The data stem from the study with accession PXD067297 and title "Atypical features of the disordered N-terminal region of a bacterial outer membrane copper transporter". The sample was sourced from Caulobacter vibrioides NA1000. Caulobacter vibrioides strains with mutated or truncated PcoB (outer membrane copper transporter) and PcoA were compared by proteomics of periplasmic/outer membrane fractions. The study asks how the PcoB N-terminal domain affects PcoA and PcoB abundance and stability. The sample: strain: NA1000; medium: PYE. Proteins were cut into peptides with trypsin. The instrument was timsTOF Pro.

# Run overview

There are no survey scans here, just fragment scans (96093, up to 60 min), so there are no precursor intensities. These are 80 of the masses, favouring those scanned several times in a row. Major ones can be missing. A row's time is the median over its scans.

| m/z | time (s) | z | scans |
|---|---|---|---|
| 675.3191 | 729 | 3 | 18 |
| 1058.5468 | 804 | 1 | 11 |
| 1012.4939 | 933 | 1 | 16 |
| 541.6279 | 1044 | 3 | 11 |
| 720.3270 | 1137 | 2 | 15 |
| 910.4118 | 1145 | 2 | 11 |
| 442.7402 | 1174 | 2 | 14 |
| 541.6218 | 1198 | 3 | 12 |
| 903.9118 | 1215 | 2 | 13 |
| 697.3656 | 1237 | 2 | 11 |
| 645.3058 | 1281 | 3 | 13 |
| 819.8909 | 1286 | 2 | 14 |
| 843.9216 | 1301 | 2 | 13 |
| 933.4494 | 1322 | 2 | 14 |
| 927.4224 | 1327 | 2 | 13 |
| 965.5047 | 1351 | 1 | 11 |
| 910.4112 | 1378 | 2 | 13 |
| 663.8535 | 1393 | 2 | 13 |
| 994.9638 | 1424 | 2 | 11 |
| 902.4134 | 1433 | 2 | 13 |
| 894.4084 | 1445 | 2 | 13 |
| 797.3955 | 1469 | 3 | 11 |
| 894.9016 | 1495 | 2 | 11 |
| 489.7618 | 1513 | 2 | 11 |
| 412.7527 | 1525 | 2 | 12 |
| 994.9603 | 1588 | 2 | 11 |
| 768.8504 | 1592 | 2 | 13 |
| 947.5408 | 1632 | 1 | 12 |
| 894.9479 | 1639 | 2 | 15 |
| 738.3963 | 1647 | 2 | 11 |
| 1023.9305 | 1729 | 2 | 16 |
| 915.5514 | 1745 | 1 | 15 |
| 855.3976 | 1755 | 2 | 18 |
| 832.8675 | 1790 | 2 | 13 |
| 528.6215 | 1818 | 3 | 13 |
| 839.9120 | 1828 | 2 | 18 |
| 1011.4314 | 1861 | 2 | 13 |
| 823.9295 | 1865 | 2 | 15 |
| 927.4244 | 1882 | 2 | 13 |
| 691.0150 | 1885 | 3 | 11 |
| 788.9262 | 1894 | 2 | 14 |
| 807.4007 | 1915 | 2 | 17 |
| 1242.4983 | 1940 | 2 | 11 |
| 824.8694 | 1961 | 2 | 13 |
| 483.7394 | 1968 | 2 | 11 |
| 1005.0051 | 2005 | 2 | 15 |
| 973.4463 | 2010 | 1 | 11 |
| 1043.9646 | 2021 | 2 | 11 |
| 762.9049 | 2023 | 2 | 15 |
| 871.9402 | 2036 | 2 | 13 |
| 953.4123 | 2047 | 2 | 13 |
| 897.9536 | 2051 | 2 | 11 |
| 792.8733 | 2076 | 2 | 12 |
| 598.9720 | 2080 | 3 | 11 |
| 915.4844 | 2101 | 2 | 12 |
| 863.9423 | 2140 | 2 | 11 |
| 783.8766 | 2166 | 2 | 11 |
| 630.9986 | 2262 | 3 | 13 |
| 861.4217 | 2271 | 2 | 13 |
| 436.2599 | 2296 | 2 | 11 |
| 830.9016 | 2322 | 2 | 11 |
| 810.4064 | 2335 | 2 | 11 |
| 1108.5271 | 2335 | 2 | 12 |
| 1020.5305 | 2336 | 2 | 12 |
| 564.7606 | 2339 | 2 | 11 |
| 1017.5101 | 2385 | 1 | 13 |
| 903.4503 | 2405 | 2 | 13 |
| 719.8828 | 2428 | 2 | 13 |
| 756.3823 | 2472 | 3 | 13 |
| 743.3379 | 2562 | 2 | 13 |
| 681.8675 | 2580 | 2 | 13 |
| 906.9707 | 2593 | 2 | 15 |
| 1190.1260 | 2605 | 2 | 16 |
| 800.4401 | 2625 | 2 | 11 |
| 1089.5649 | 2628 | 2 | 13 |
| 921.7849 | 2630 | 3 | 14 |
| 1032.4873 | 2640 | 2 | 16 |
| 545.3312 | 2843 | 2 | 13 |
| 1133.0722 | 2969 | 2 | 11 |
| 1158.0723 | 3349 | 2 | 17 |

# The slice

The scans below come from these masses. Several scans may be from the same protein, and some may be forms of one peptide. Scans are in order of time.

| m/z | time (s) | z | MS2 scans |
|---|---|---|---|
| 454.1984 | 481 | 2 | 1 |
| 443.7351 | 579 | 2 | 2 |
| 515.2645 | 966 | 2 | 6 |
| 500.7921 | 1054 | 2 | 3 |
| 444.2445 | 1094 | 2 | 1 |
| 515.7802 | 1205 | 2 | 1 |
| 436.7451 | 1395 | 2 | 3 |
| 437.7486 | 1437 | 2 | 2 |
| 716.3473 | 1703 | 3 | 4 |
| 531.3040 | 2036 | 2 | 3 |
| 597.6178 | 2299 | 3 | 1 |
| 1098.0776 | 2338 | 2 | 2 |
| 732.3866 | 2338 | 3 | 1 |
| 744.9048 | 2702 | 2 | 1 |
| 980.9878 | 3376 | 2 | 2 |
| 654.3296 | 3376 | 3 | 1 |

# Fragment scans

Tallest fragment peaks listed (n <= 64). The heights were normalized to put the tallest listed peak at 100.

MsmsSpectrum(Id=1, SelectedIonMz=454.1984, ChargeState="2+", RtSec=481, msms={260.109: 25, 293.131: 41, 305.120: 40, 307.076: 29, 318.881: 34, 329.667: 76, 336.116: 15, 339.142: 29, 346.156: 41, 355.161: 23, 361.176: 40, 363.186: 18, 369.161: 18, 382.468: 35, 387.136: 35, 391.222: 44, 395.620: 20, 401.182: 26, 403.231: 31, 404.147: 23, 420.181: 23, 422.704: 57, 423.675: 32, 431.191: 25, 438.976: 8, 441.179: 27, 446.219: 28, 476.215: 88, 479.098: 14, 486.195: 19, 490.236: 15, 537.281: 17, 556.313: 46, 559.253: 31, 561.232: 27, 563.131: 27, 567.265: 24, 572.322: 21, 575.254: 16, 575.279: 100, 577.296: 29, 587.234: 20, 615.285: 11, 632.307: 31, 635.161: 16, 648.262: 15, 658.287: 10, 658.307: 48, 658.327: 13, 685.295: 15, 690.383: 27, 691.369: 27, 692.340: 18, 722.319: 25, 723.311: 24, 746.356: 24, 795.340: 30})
Possible sequences:
1. GQM(+15.99)VDGER	high, 90%
Source protein: Alanine--tRNA ligase (alaS, Q9A5C1)
Fragment assignments: 476.215: y4; 575.279: y5; 722.319: y6

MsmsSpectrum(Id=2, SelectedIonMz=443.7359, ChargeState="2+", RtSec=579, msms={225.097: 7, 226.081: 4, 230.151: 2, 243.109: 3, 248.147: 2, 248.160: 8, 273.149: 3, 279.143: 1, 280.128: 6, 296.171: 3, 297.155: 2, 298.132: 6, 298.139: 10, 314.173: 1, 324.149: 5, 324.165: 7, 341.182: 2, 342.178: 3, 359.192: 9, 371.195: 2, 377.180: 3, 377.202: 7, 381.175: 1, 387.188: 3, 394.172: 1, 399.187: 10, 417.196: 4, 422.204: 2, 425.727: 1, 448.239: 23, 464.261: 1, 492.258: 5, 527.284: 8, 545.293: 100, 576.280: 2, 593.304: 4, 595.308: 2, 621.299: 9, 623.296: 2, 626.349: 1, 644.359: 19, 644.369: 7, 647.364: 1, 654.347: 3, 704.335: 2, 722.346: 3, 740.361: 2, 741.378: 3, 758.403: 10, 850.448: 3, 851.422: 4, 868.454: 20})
Possible sequences:
1. QNVPAETK	very high, 99%
Source protein: Alanine--tRNA ligase (alaS, Q9A5C1)
Fragment assignments: 225.097: b2-H2O; 226.081: b2-NH3; 230.151: y2-H2O; 243.109: b2; 248.160: y2; 273.149: y5(2+); 280.128: internal-PAE-H2O; 298.139: internal-PAE; 314.173: y6-NH3(2+); 324.165: b3-H2O; 342.178: b3; 359.192: y3-H2O; 371.195: y7-NH3(2+); 377.202: y3; 399.187: internal-PAET; 422.204: b4-NH3; 448.239: y4; 492.258: b5-H2O; 527.284: y5-H2O; 545.293: y5; 621.299: b6-H2O; 626.349: y6-H2O; 644.359: y6; 722.346: b7-H2O; 740.361: b7; 741.378: y7-NH3; 758.403: y7

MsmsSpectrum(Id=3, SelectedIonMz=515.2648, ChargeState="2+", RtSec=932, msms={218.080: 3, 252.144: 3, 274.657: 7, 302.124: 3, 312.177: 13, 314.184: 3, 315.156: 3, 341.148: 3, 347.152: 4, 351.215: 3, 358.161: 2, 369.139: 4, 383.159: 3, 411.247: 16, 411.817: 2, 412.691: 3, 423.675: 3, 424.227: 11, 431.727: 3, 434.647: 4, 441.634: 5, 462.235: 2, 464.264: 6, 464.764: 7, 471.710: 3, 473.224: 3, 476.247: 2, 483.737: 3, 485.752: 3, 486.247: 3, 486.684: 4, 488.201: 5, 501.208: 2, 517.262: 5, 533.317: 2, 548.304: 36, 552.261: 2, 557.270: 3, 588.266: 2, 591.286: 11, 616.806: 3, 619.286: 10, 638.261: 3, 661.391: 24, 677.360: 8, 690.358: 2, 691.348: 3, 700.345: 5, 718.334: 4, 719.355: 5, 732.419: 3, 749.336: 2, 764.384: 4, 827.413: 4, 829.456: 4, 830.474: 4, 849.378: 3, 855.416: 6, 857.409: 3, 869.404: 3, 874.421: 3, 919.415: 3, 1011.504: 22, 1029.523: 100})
Possible sequences:
1. (-17.03)-QAGELHVHR	very high, 99%
Source protein: Alanine--tRNA ligase (alaS, Q9A5C1)
Fragment assignments: 274.657: y4(2+); 312.177: y2; 341.148: a4; 369.139: b4; 411.247: y3; 424.227: y7(2+); 548.304: y4; 591.286: a6; 619.286: b6; 661.391: y5; 700.345: b7-H2O; 827.413: a8; 829.456: y7-H2O; 855.416: b8; 1029.523: parent

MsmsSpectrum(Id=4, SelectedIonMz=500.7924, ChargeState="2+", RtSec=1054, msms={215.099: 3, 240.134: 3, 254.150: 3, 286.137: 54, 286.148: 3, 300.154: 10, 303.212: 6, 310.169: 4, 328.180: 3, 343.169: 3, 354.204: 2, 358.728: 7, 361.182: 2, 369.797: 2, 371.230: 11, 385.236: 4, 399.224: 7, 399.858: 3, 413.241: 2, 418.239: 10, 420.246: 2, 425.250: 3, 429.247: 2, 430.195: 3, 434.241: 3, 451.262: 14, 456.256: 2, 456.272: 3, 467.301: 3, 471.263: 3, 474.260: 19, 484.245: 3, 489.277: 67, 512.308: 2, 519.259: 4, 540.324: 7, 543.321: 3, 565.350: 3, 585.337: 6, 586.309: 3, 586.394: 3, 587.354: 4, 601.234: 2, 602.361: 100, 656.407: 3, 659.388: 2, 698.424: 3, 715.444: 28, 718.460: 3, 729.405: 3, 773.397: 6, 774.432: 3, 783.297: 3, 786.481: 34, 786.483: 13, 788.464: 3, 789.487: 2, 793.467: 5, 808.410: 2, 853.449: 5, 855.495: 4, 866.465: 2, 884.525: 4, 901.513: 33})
Possible sequences:
1. VDALIADRK	very high, 99%
Source protein: Alanine--tRNA ligase (alaS, Q9A5C1)
Fragment assignments: 215.099: b2; 286.137: b3; 300.154: internal-DAL; 303.212: y2; 343.169: internal-ADR; 371.230: a4; 385.236: y7-NH3(2+); 399.224: b4; 413.241: internal-DALI; 418.239: y3; 451.262: y8(2+); 456.256: internal-IADR; 471.263: y4-H2O; 489.277: y4; 512.308: b5; 585.337: y5-NH3; 602.361: y5; 698.424: y6-NH3; 715.444: y6; 786.483: y7; 901.513: y8

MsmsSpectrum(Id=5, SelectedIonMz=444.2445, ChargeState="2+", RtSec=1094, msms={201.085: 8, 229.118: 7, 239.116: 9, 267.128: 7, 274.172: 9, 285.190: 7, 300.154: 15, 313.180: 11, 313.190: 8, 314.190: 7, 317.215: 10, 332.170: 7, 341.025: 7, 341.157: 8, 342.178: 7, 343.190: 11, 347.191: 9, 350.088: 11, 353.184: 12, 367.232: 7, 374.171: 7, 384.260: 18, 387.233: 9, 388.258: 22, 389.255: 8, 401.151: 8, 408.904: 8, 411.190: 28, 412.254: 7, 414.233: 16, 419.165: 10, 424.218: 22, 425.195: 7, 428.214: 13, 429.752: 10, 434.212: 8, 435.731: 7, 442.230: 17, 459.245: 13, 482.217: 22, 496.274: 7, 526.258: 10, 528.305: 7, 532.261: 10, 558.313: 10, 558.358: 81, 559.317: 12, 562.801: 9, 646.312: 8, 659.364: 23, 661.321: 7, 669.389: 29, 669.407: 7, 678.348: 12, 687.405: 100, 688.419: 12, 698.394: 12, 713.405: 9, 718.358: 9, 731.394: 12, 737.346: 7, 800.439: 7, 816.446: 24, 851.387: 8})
Possible sequences:
1. AEEGLAAVK	very high, 99%
Source protein: Alanine--tRNA ligase (alaS, Q9A5C1)
Fragment assignments: 201.085: b2; 300.154: internal-EGL; 317.215: y3; 388.258: y4; 435.731: parent-NH3(2+); 482.217: b5-H2O; 558.358: y6; 669.389: y7-H2O; 687.405: y7; 816.446: y8

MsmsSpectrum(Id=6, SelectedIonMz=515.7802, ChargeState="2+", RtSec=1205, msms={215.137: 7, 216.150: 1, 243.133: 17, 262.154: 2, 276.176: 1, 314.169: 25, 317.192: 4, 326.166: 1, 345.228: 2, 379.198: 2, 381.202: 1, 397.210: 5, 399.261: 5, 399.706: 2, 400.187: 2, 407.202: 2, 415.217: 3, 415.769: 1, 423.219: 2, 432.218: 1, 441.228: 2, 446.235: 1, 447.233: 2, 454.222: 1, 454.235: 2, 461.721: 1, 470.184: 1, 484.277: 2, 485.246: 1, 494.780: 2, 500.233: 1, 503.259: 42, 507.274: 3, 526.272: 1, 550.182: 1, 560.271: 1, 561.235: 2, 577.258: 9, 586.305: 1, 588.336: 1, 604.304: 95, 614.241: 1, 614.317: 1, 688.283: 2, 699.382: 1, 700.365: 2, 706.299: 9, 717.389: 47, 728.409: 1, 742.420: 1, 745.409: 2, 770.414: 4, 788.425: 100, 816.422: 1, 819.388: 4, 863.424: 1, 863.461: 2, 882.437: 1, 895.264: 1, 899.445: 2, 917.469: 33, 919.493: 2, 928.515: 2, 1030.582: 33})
Possible sequences:
1. IEALTGEAAR	very high, 99%
Source protein: Alanine--tRNA ligase (alaS, Q9A5C1)
Fragment assignments: 215.137: a2; 243.133: b2; 314.169: b3; 317.192: y3; 415.217: internal-EALT; 446.235: y4; 485.246: y5-H2O; 503.259: y5; 604.304: y6; 699.382: y7-H2O; 700.365: y7-NH3; 717.389: y7; 770.414: y8-H2O; 788.425: y8; 917.469: y9

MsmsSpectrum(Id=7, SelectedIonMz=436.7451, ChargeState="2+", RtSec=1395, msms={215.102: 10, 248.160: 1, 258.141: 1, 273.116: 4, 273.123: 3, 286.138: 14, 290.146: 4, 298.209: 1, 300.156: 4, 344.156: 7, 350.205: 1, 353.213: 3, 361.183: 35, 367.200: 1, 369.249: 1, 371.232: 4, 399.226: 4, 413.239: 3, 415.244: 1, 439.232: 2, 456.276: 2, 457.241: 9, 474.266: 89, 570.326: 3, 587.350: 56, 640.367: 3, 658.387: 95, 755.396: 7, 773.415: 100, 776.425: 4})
Relative to scan 4, this peptide measures about 128.09 Da lighter. The peaks in common include scan 4's b2, b3 and b4. Shifted by that mass: scan 4's y3 to 290.146 (y2 here), y4 to 361.183 (y3 here), y5 to 474.266 (y4 here), y6 to 587.350 (y5 here), y7 to 658.387 (y6 here).
Possible sequences:
1. VDALIADR	very high, 99%
Source protein: Alanine--tRNA ligase (alaS, Q9A5C1)
Fragment assignments: 215.102: b2; 258.141: a3; 273.116: y2-NH3; 286.138: b3; 290.146: y2; 298.209: internal-ALI; 300.156: internal-DAL; 344.156: y3-NH3; 361.183: y3; 369.249: internal-ALIA; 399.226: b4; 413.239: internal-DALI; 457.241: y4-NH3; 474.266: y4; 570.326: y5-NH3; 587.350: y5; 658.387: y6; 755.396: y7-H2O; 773.415: y7

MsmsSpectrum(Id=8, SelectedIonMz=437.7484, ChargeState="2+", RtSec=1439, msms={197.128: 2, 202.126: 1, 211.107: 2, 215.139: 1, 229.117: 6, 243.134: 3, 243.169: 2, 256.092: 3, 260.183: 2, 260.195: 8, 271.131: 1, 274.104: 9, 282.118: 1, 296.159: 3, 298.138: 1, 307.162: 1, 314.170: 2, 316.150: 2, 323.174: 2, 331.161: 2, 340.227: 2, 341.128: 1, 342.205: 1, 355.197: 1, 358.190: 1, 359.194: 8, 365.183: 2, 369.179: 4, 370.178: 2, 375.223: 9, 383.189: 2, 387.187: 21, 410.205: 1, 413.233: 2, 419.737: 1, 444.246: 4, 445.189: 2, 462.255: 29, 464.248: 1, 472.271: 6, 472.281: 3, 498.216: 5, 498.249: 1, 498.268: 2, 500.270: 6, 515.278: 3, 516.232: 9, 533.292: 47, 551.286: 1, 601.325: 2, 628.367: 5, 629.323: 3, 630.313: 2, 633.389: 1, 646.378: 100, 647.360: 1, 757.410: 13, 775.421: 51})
Possible sequences:
1. VELASDLK	very high, 99%
Source protein: Alanine--tRNA ligase (alaS, Q9A5C1)
Fragment assignments: 211.107: b2-H2O; 215.139: internal-EL-CO; 229.117: b2; 243.134: internal-EL; 243.169: y2-NH3; 256.092: internal-ASD-H2O; 260.195: y2; 274.104: internal-ASD; 296.159: internal-ELA-H2O; 298.138: internal-SDL-H2O; 314.170: internal-ELA; 316.150: internal-SDL; 342.205: b3; 358.190: y3-NH3; 375.223: y3; 387.187: internal-LASD; 413.233: b4; 444.246: y4-H2O; 462.255: y4; 500.270: b5; 515.278: y5-H2O; 533.292: y5; 628.367: y6-H2O; 646.378: y6; 757.410: y7-H2O; 775.421: y7

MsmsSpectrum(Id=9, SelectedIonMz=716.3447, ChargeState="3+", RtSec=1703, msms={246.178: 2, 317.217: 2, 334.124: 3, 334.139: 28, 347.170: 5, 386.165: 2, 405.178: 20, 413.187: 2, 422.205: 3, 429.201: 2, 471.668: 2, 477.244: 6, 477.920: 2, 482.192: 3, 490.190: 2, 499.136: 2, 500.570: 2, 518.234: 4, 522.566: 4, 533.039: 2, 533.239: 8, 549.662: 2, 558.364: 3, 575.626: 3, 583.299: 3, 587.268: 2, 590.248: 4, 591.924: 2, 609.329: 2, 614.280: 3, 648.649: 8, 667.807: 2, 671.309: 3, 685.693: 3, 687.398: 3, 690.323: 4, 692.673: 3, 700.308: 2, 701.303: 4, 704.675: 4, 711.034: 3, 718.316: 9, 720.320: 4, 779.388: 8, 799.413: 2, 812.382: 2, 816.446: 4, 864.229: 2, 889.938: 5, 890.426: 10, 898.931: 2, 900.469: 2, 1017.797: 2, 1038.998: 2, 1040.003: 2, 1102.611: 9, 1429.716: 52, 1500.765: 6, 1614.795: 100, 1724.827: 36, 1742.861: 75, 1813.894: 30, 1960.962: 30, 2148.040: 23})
Relative to scan 5, this peptide measures about 1259.54 Da heavier. Recurring here: that scan's y3, y6, y7 and y8.
Possible sequences:
1. ADFAQGGAPDDSKAEEGLAAVK	very high, 99%
Source protein: Alanine--tRNA ligase (alaS, Q9A5C1)
Fragment assignments: 246.178: y2; 317.217: y3; 334.139: b3; 347.170: internal-FAQ; 405.178: b4; 429.201: internal-EEGL; 533.239: b5; 558.364: y6; 590.248: b6; 609.329: y12(2+); 614.280: internal-PDDSKA; 687.398: y7; 690.323: a8; 692.673: y21(3+); 700.308: b8-H2O; 701.303: b8-NH3; 718.316: b8; 779.388: y16(2+); 799.413: y8-NH3; 816.446: y8; 898.931: y19-NH3(2+); 1102.611: y11; 1429.716: y14; 1500.765: y15; 1614.795: y17; 1724.827: y18-H2O; 1742.861: y18; 1813.894: y19; 1960.962: y20

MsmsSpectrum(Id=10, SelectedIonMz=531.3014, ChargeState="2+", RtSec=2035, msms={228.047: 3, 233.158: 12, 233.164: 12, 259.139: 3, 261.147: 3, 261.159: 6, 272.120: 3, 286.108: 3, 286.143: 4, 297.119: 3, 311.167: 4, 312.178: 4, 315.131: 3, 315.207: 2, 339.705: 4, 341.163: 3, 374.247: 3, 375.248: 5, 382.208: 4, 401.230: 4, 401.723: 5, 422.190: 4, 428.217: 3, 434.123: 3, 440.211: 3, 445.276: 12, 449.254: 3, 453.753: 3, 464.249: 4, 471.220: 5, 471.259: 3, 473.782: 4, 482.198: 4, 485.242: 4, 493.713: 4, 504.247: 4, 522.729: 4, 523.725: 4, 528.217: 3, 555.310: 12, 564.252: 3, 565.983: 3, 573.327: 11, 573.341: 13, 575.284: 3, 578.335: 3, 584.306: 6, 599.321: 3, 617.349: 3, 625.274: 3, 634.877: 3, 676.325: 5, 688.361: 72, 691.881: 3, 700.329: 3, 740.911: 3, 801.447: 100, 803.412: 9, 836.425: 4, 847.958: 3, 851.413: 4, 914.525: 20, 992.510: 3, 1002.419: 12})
Possible sequences:
1. FLLDQAGVAK	very high, 99%
Source protein: Alanine--tRNA ligase (alaS, Q9A5C1)
Fragment assignments: 233.164: a2; 261.159: b2; 315.131: internal-DQA; 374.247: b3; 401.230: y8(2+); 428.217: internal-LDQA; 445.276: y5; 449.254: y9-NH3(2+); 471.259: b4-H2O; 573.341: y6; 599.321: b5-H2O; 688.361: b6; 801.447: y8; 914.525: y9

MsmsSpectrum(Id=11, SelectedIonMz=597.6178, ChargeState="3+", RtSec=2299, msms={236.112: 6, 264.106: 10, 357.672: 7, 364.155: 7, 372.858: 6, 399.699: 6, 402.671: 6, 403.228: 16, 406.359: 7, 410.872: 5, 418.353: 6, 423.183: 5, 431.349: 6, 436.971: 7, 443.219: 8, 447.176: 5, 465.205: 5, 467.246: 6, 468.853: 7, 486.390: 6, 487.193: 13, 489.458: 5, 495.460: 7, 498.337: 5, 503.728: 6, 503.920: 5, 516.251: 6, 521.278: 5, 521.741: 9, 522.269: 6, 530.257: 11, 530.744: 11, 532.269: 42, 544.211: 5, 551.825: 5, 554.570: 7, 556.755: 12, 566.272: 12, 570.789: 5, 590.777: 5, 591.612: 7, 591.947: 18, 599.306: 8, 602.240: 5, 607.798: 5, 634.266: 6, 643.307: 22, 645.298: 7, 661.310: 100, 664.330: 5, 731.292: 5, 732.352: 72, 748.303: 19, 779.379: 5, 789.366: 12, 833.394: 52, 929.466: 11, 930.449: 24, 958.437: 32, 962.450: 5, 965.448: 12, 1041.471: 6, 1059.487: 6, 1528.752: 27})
Possible sequences:
1. FDFSHGGPLTAEELDR	very high, 99%
Source protein: Alanine--tRNA ligase (alaS, Q9A5C1)
Fragment assignments: 357.672: y6-H2O(2+); 403.228: y3; 423.183: b8(2+); 487.193: internal-DFSH; 522.269: y9(2+); 530.257: b10(2+); 532.269: y4; 556.755: b11-H2O(2+); 570.789: y11-NH3(2+); 591.612: parent-H2O(3+); 591.947: parent-NH3(3+); 634.266: b5; 643.307: y5-H2O; 661.310: y5; 732.352: y6; 748.303: b7; 833.394: y7; 929.466: y8-NH3; 930.449: a9; 958.437: b9; 1041.471: b10-H2O; 1059.487: b10; 1528.752: y14

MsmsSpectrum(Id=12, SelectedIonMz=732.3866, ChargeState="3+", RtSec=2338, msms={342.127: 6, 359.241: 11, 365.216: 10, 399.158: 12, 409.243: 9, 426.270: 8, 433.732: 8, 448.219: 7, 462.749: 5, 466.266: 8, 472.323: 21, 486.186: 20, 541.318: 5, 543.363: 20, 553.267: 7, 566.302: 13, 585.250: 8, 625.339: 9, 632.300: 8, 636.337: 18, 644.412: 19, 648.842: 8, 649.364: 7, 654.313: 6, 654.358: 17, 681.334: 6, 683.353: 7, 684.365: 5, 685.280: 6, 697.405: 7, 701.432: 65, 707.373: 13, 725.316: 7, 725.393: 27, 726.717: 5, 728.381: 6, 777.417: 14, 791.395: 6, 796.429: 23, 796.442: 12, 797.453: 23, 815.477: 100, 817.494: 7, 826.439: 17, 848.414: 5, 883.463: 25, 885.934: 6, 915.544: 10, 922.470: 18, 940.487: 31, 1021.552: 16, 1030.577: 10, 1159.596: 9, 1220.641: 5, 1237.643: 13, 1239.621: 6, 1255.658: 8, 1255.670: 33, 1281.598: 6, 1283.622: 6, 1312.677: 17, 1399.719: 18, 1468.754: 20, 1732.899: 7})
Possible sequences:
1. QLALGGGGAASGPEDVNGTALIAR	very high, 99%
Source protein: Alanine--tRNA ligase (alaS, Q9A5C1)
Fragment assignments: 342.127: internal-PED; 359.241: y3; 409.243: b4-NH3; 426.270: b4; 466.266: b5-NH3; 472.323: y4; 543.363: y5; 636.337: b8-H2O; 644.412: y6; 654.358: b8; 697.405: a9; 701.432: y7; 707.373: b9-H2O; 725.393: b9; 726.717: parent-NH3(3+); 791.395: y17-NH3(2+); 796.429: b10; 797.453: y8-H2O; 815.477: y8; 848.414: y19-NH3(2+); 883.463: b11; 922.470: b12-H2O; 940.487: b12; 1237.643: y12-H2O; 1255.670: y12; 1281.598: b15; 1312.677: y13; 1399.719: y14

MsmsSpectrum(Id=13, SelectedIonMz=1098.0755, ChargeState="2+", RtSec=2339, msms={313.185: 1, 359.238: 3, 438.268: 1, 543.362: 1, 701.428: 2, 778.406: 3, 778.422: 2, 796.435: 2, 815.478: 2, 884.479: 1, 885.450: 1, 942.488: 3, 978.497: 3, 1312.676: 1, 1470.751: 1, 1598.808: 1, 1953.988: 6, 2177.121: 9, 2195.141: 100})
Same neutral mass as scan 12, at another charge and at about the same time. Recurring here: scan 12's b10, y3, y5, y7, y8 and y13.
Possible sequences:
1. QLALGGGGAASGPEDVNGTALIAR	high, 90%
Source protein: Alanine--tRNA ligase (alaS, Q9A5C1)
Fragment assignments: 313.185: b3; 359.238: y3; 543.362: y5; 701.428: y7; 778.422: b10-H2O; 796.435: b10; 815.478: y8; 885.450: y20(2+); 1312.676: y13; 1470.751: y15; 1598.808: y17; 1953.988: y22; 2195.141: parent

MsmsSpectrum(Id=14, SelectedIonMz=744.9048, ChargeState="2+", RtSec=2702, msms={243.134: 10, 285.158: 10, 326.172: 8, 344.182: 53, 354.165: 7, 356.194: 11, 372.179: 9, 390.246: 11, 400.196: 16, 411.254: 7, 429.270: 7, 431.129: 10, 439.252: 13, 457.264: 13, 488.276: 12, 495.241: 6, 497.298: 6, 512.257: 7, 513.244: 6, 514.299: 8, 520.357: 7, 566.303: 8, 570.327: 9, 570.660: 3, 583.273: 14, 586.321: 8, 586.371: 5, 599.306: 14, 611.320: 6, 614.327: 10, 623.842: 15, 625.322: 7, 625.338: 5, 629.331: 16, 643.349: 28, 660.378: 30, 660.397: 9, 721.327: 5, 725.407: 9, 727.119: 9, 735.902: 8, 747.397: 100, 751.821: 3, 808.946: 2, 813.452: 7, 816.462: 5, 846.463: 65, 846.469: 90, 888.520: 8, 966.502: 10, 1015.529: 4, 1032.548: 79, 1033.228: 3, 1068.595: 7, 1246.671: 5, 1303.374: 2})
Possible sequences:
1. IETLWVSTAEAIR	very high, 99%
Source protein: Phosphohydrolase, MutT/nudix family protein (CCNA_03765, A0A0H3CE93)
Fragment assignments: 243.134: b2; 326.172: b3-H2O; 344.182: b3; 429.270: a4; 439.252: b4-H2O; 457.264: b4; 488.276: y4; 623.842: y11(2+); 625.338: b5-H2O; 643.349: b5; 660.378: y6; 735.902: parent-H2O(2+); 747.397: y7; 846.469: y8; 1015.529: y9-NH3; 1032.548: y9; 1246.671: y11

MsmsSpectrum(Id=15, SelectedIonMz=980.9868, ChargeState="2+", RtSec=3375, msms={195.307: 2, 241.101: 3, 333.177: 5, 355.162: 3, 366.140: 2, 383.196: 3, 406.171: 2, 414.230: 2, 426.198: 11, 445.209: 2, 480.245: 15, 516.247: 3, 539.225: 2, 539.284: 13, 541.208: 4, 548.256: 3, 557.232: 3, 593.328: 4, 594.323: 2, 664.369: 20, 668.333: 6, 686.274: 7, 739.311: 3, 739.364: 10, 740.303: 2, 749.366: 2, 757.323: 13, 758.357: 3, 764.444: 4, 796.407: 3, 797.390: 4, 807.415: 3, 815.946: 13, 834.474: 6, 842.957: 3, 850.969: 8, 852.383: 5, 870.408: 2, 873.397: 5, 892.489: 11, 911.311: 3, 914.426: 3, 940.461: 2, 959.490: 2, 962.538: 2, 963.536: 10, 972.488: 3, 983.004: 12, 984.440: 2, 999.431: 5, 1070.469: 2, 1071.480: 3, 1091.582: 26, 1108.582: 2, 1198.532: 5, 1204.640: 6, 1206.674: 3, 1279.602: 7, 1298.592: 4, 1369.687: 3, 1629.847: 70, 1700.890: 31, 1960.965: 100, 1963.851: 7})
Possible sequences:
1. EMAPQEAIEAGAVALFGEK	very high, 99%
Source protein: Alanine--tRNA ligase (alaS, Q9A5C1)
Fragment assignments: 333.177: y3; 355.162: internal-PQE; 426.198: internal-APQE; 480.245: y4; 539.225: b5-H2O; 539.284: internal-PQEAI; 557.232: b5; 593.328: y5; 594.323: y12-NH3(2+); 664.369: y6; 686.274: b6; 739.311: b7-H2O; 740.303: b7-NH3; 757.323: b7; 834.474: y8; 852.383: b8-H2O; 870.408: b8; 962.538: y10; 972.488: parent-NH3(2+); 999.431: b9; 1070.469: b10; 1091.582: y11; 1198.532: b12; 1204.640: y12; 1279.602: b13-H2O; 1629.847: y16; 1700.890: y17; 1960.965: parent

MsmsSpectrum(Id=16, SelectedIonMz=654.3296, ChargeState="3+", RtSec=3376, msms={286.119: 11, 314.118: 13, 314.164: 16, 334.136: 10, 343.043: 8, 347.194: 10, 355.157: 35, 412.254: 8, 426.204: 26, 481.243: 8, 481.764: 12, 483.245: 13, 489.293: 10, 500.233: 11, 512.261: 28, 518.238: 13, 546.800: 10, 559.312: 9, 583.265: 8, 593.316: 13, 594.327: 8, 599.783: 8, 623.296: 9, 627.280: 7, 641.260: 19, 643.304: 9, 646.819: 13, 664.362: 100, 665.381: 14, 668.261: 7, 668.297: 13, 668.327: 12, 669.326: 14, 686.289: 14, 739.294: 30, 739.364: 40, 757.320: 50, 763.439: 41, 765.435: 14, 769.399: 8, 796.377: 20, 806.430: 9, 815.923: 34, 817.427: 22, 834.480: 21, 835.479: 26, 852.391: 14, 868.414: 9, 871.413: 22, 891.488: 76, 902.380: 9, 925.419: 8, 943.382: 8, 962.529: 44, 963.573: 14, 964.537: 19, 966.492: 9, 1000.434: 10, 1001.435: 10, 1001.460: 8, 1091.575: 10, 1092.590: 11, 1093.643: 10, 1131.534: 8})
Same neutral mass as scan 15, in a different charge state and at about the same time. Recurring here: that scan's b6, b7, y6, y8, y10 and y11.
Possible sequences:
1. EMAPQEAIEAGAVALFGEK	high, 90%
Source protein: Alanine--tRNA ligase (alaS, Q9A5C1)
Fragment assignments: 314.118: b3-H2O; 481.764: y10(2+); 594.327: y12-NH3(2+); 664.362: y6; 668.261: b6-H2O; 668.327: internal-PQEAIE; 686.289: b6; 739.294: b7-H2O; 757.320: b7; 763.439: y7; 806.430: y16-H2O(2+); 834.480: y8; 852.391: b8-H2O; 891.488: y9; 962.529: y10; 1091.575: y11

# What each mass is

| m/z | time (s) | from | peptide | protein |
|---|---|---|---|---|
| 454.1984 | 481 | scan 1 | GQM(+15.99)VDGER | alaS |
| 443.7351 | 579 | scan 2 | QNVPAETK | alaS |
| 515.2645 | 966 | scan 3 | (-17.03)-QAGELHVHR | alaS |
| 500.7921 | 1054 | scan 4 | VDALIADRK | alaS |
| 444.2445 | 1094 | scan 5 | AEEGLAAVK | alaS |
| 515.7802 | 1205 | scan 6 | IEALTGEAAR | alaS |
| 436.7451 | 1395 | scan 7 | VDALIADR | alaS |
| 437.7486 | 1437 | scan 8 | VELASDLK | alaS |
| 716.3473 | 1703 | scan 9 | ADFAQGGAPDDSKAEEGLAAVK | alaS |
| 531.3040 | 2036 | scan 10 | FLLDQAGVAK | alaS |
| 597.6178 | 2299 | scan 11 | FDFSHGGPLTAEELDR | alaS |
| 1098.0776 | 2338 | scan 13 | QLALGGGGAASGPEDVNGTALIAR | alaS |
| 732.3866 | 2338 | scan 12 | QLALGGGGAASGPEDVNGTALIAR | alaS |
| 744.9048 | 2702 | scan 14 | IETLWVSTAEAIR | Phosphohydrolase, MutT/nudix family protein (A0A0H3CE93) |
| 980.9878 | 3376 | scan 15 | EMAPQEAIEAGAVALFGEK | alaS |
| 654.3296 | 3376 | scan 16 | EMAPQEAIEAGAVALFGEK | alaS |

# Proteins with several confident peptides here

- Scans 1, 2, 3, 4, 5, 6, 7, 8, 9, 10, 11, 12, 13, 15 and 16: 13 peptides of Alanine--tRNA ligase (alaS, Q9A5C1). These scans cover residues 526-542, 585-592, 595-610, 621-647, 702-711, 713-722, 739-747, 759-782 and 854-875 of its 880 residues.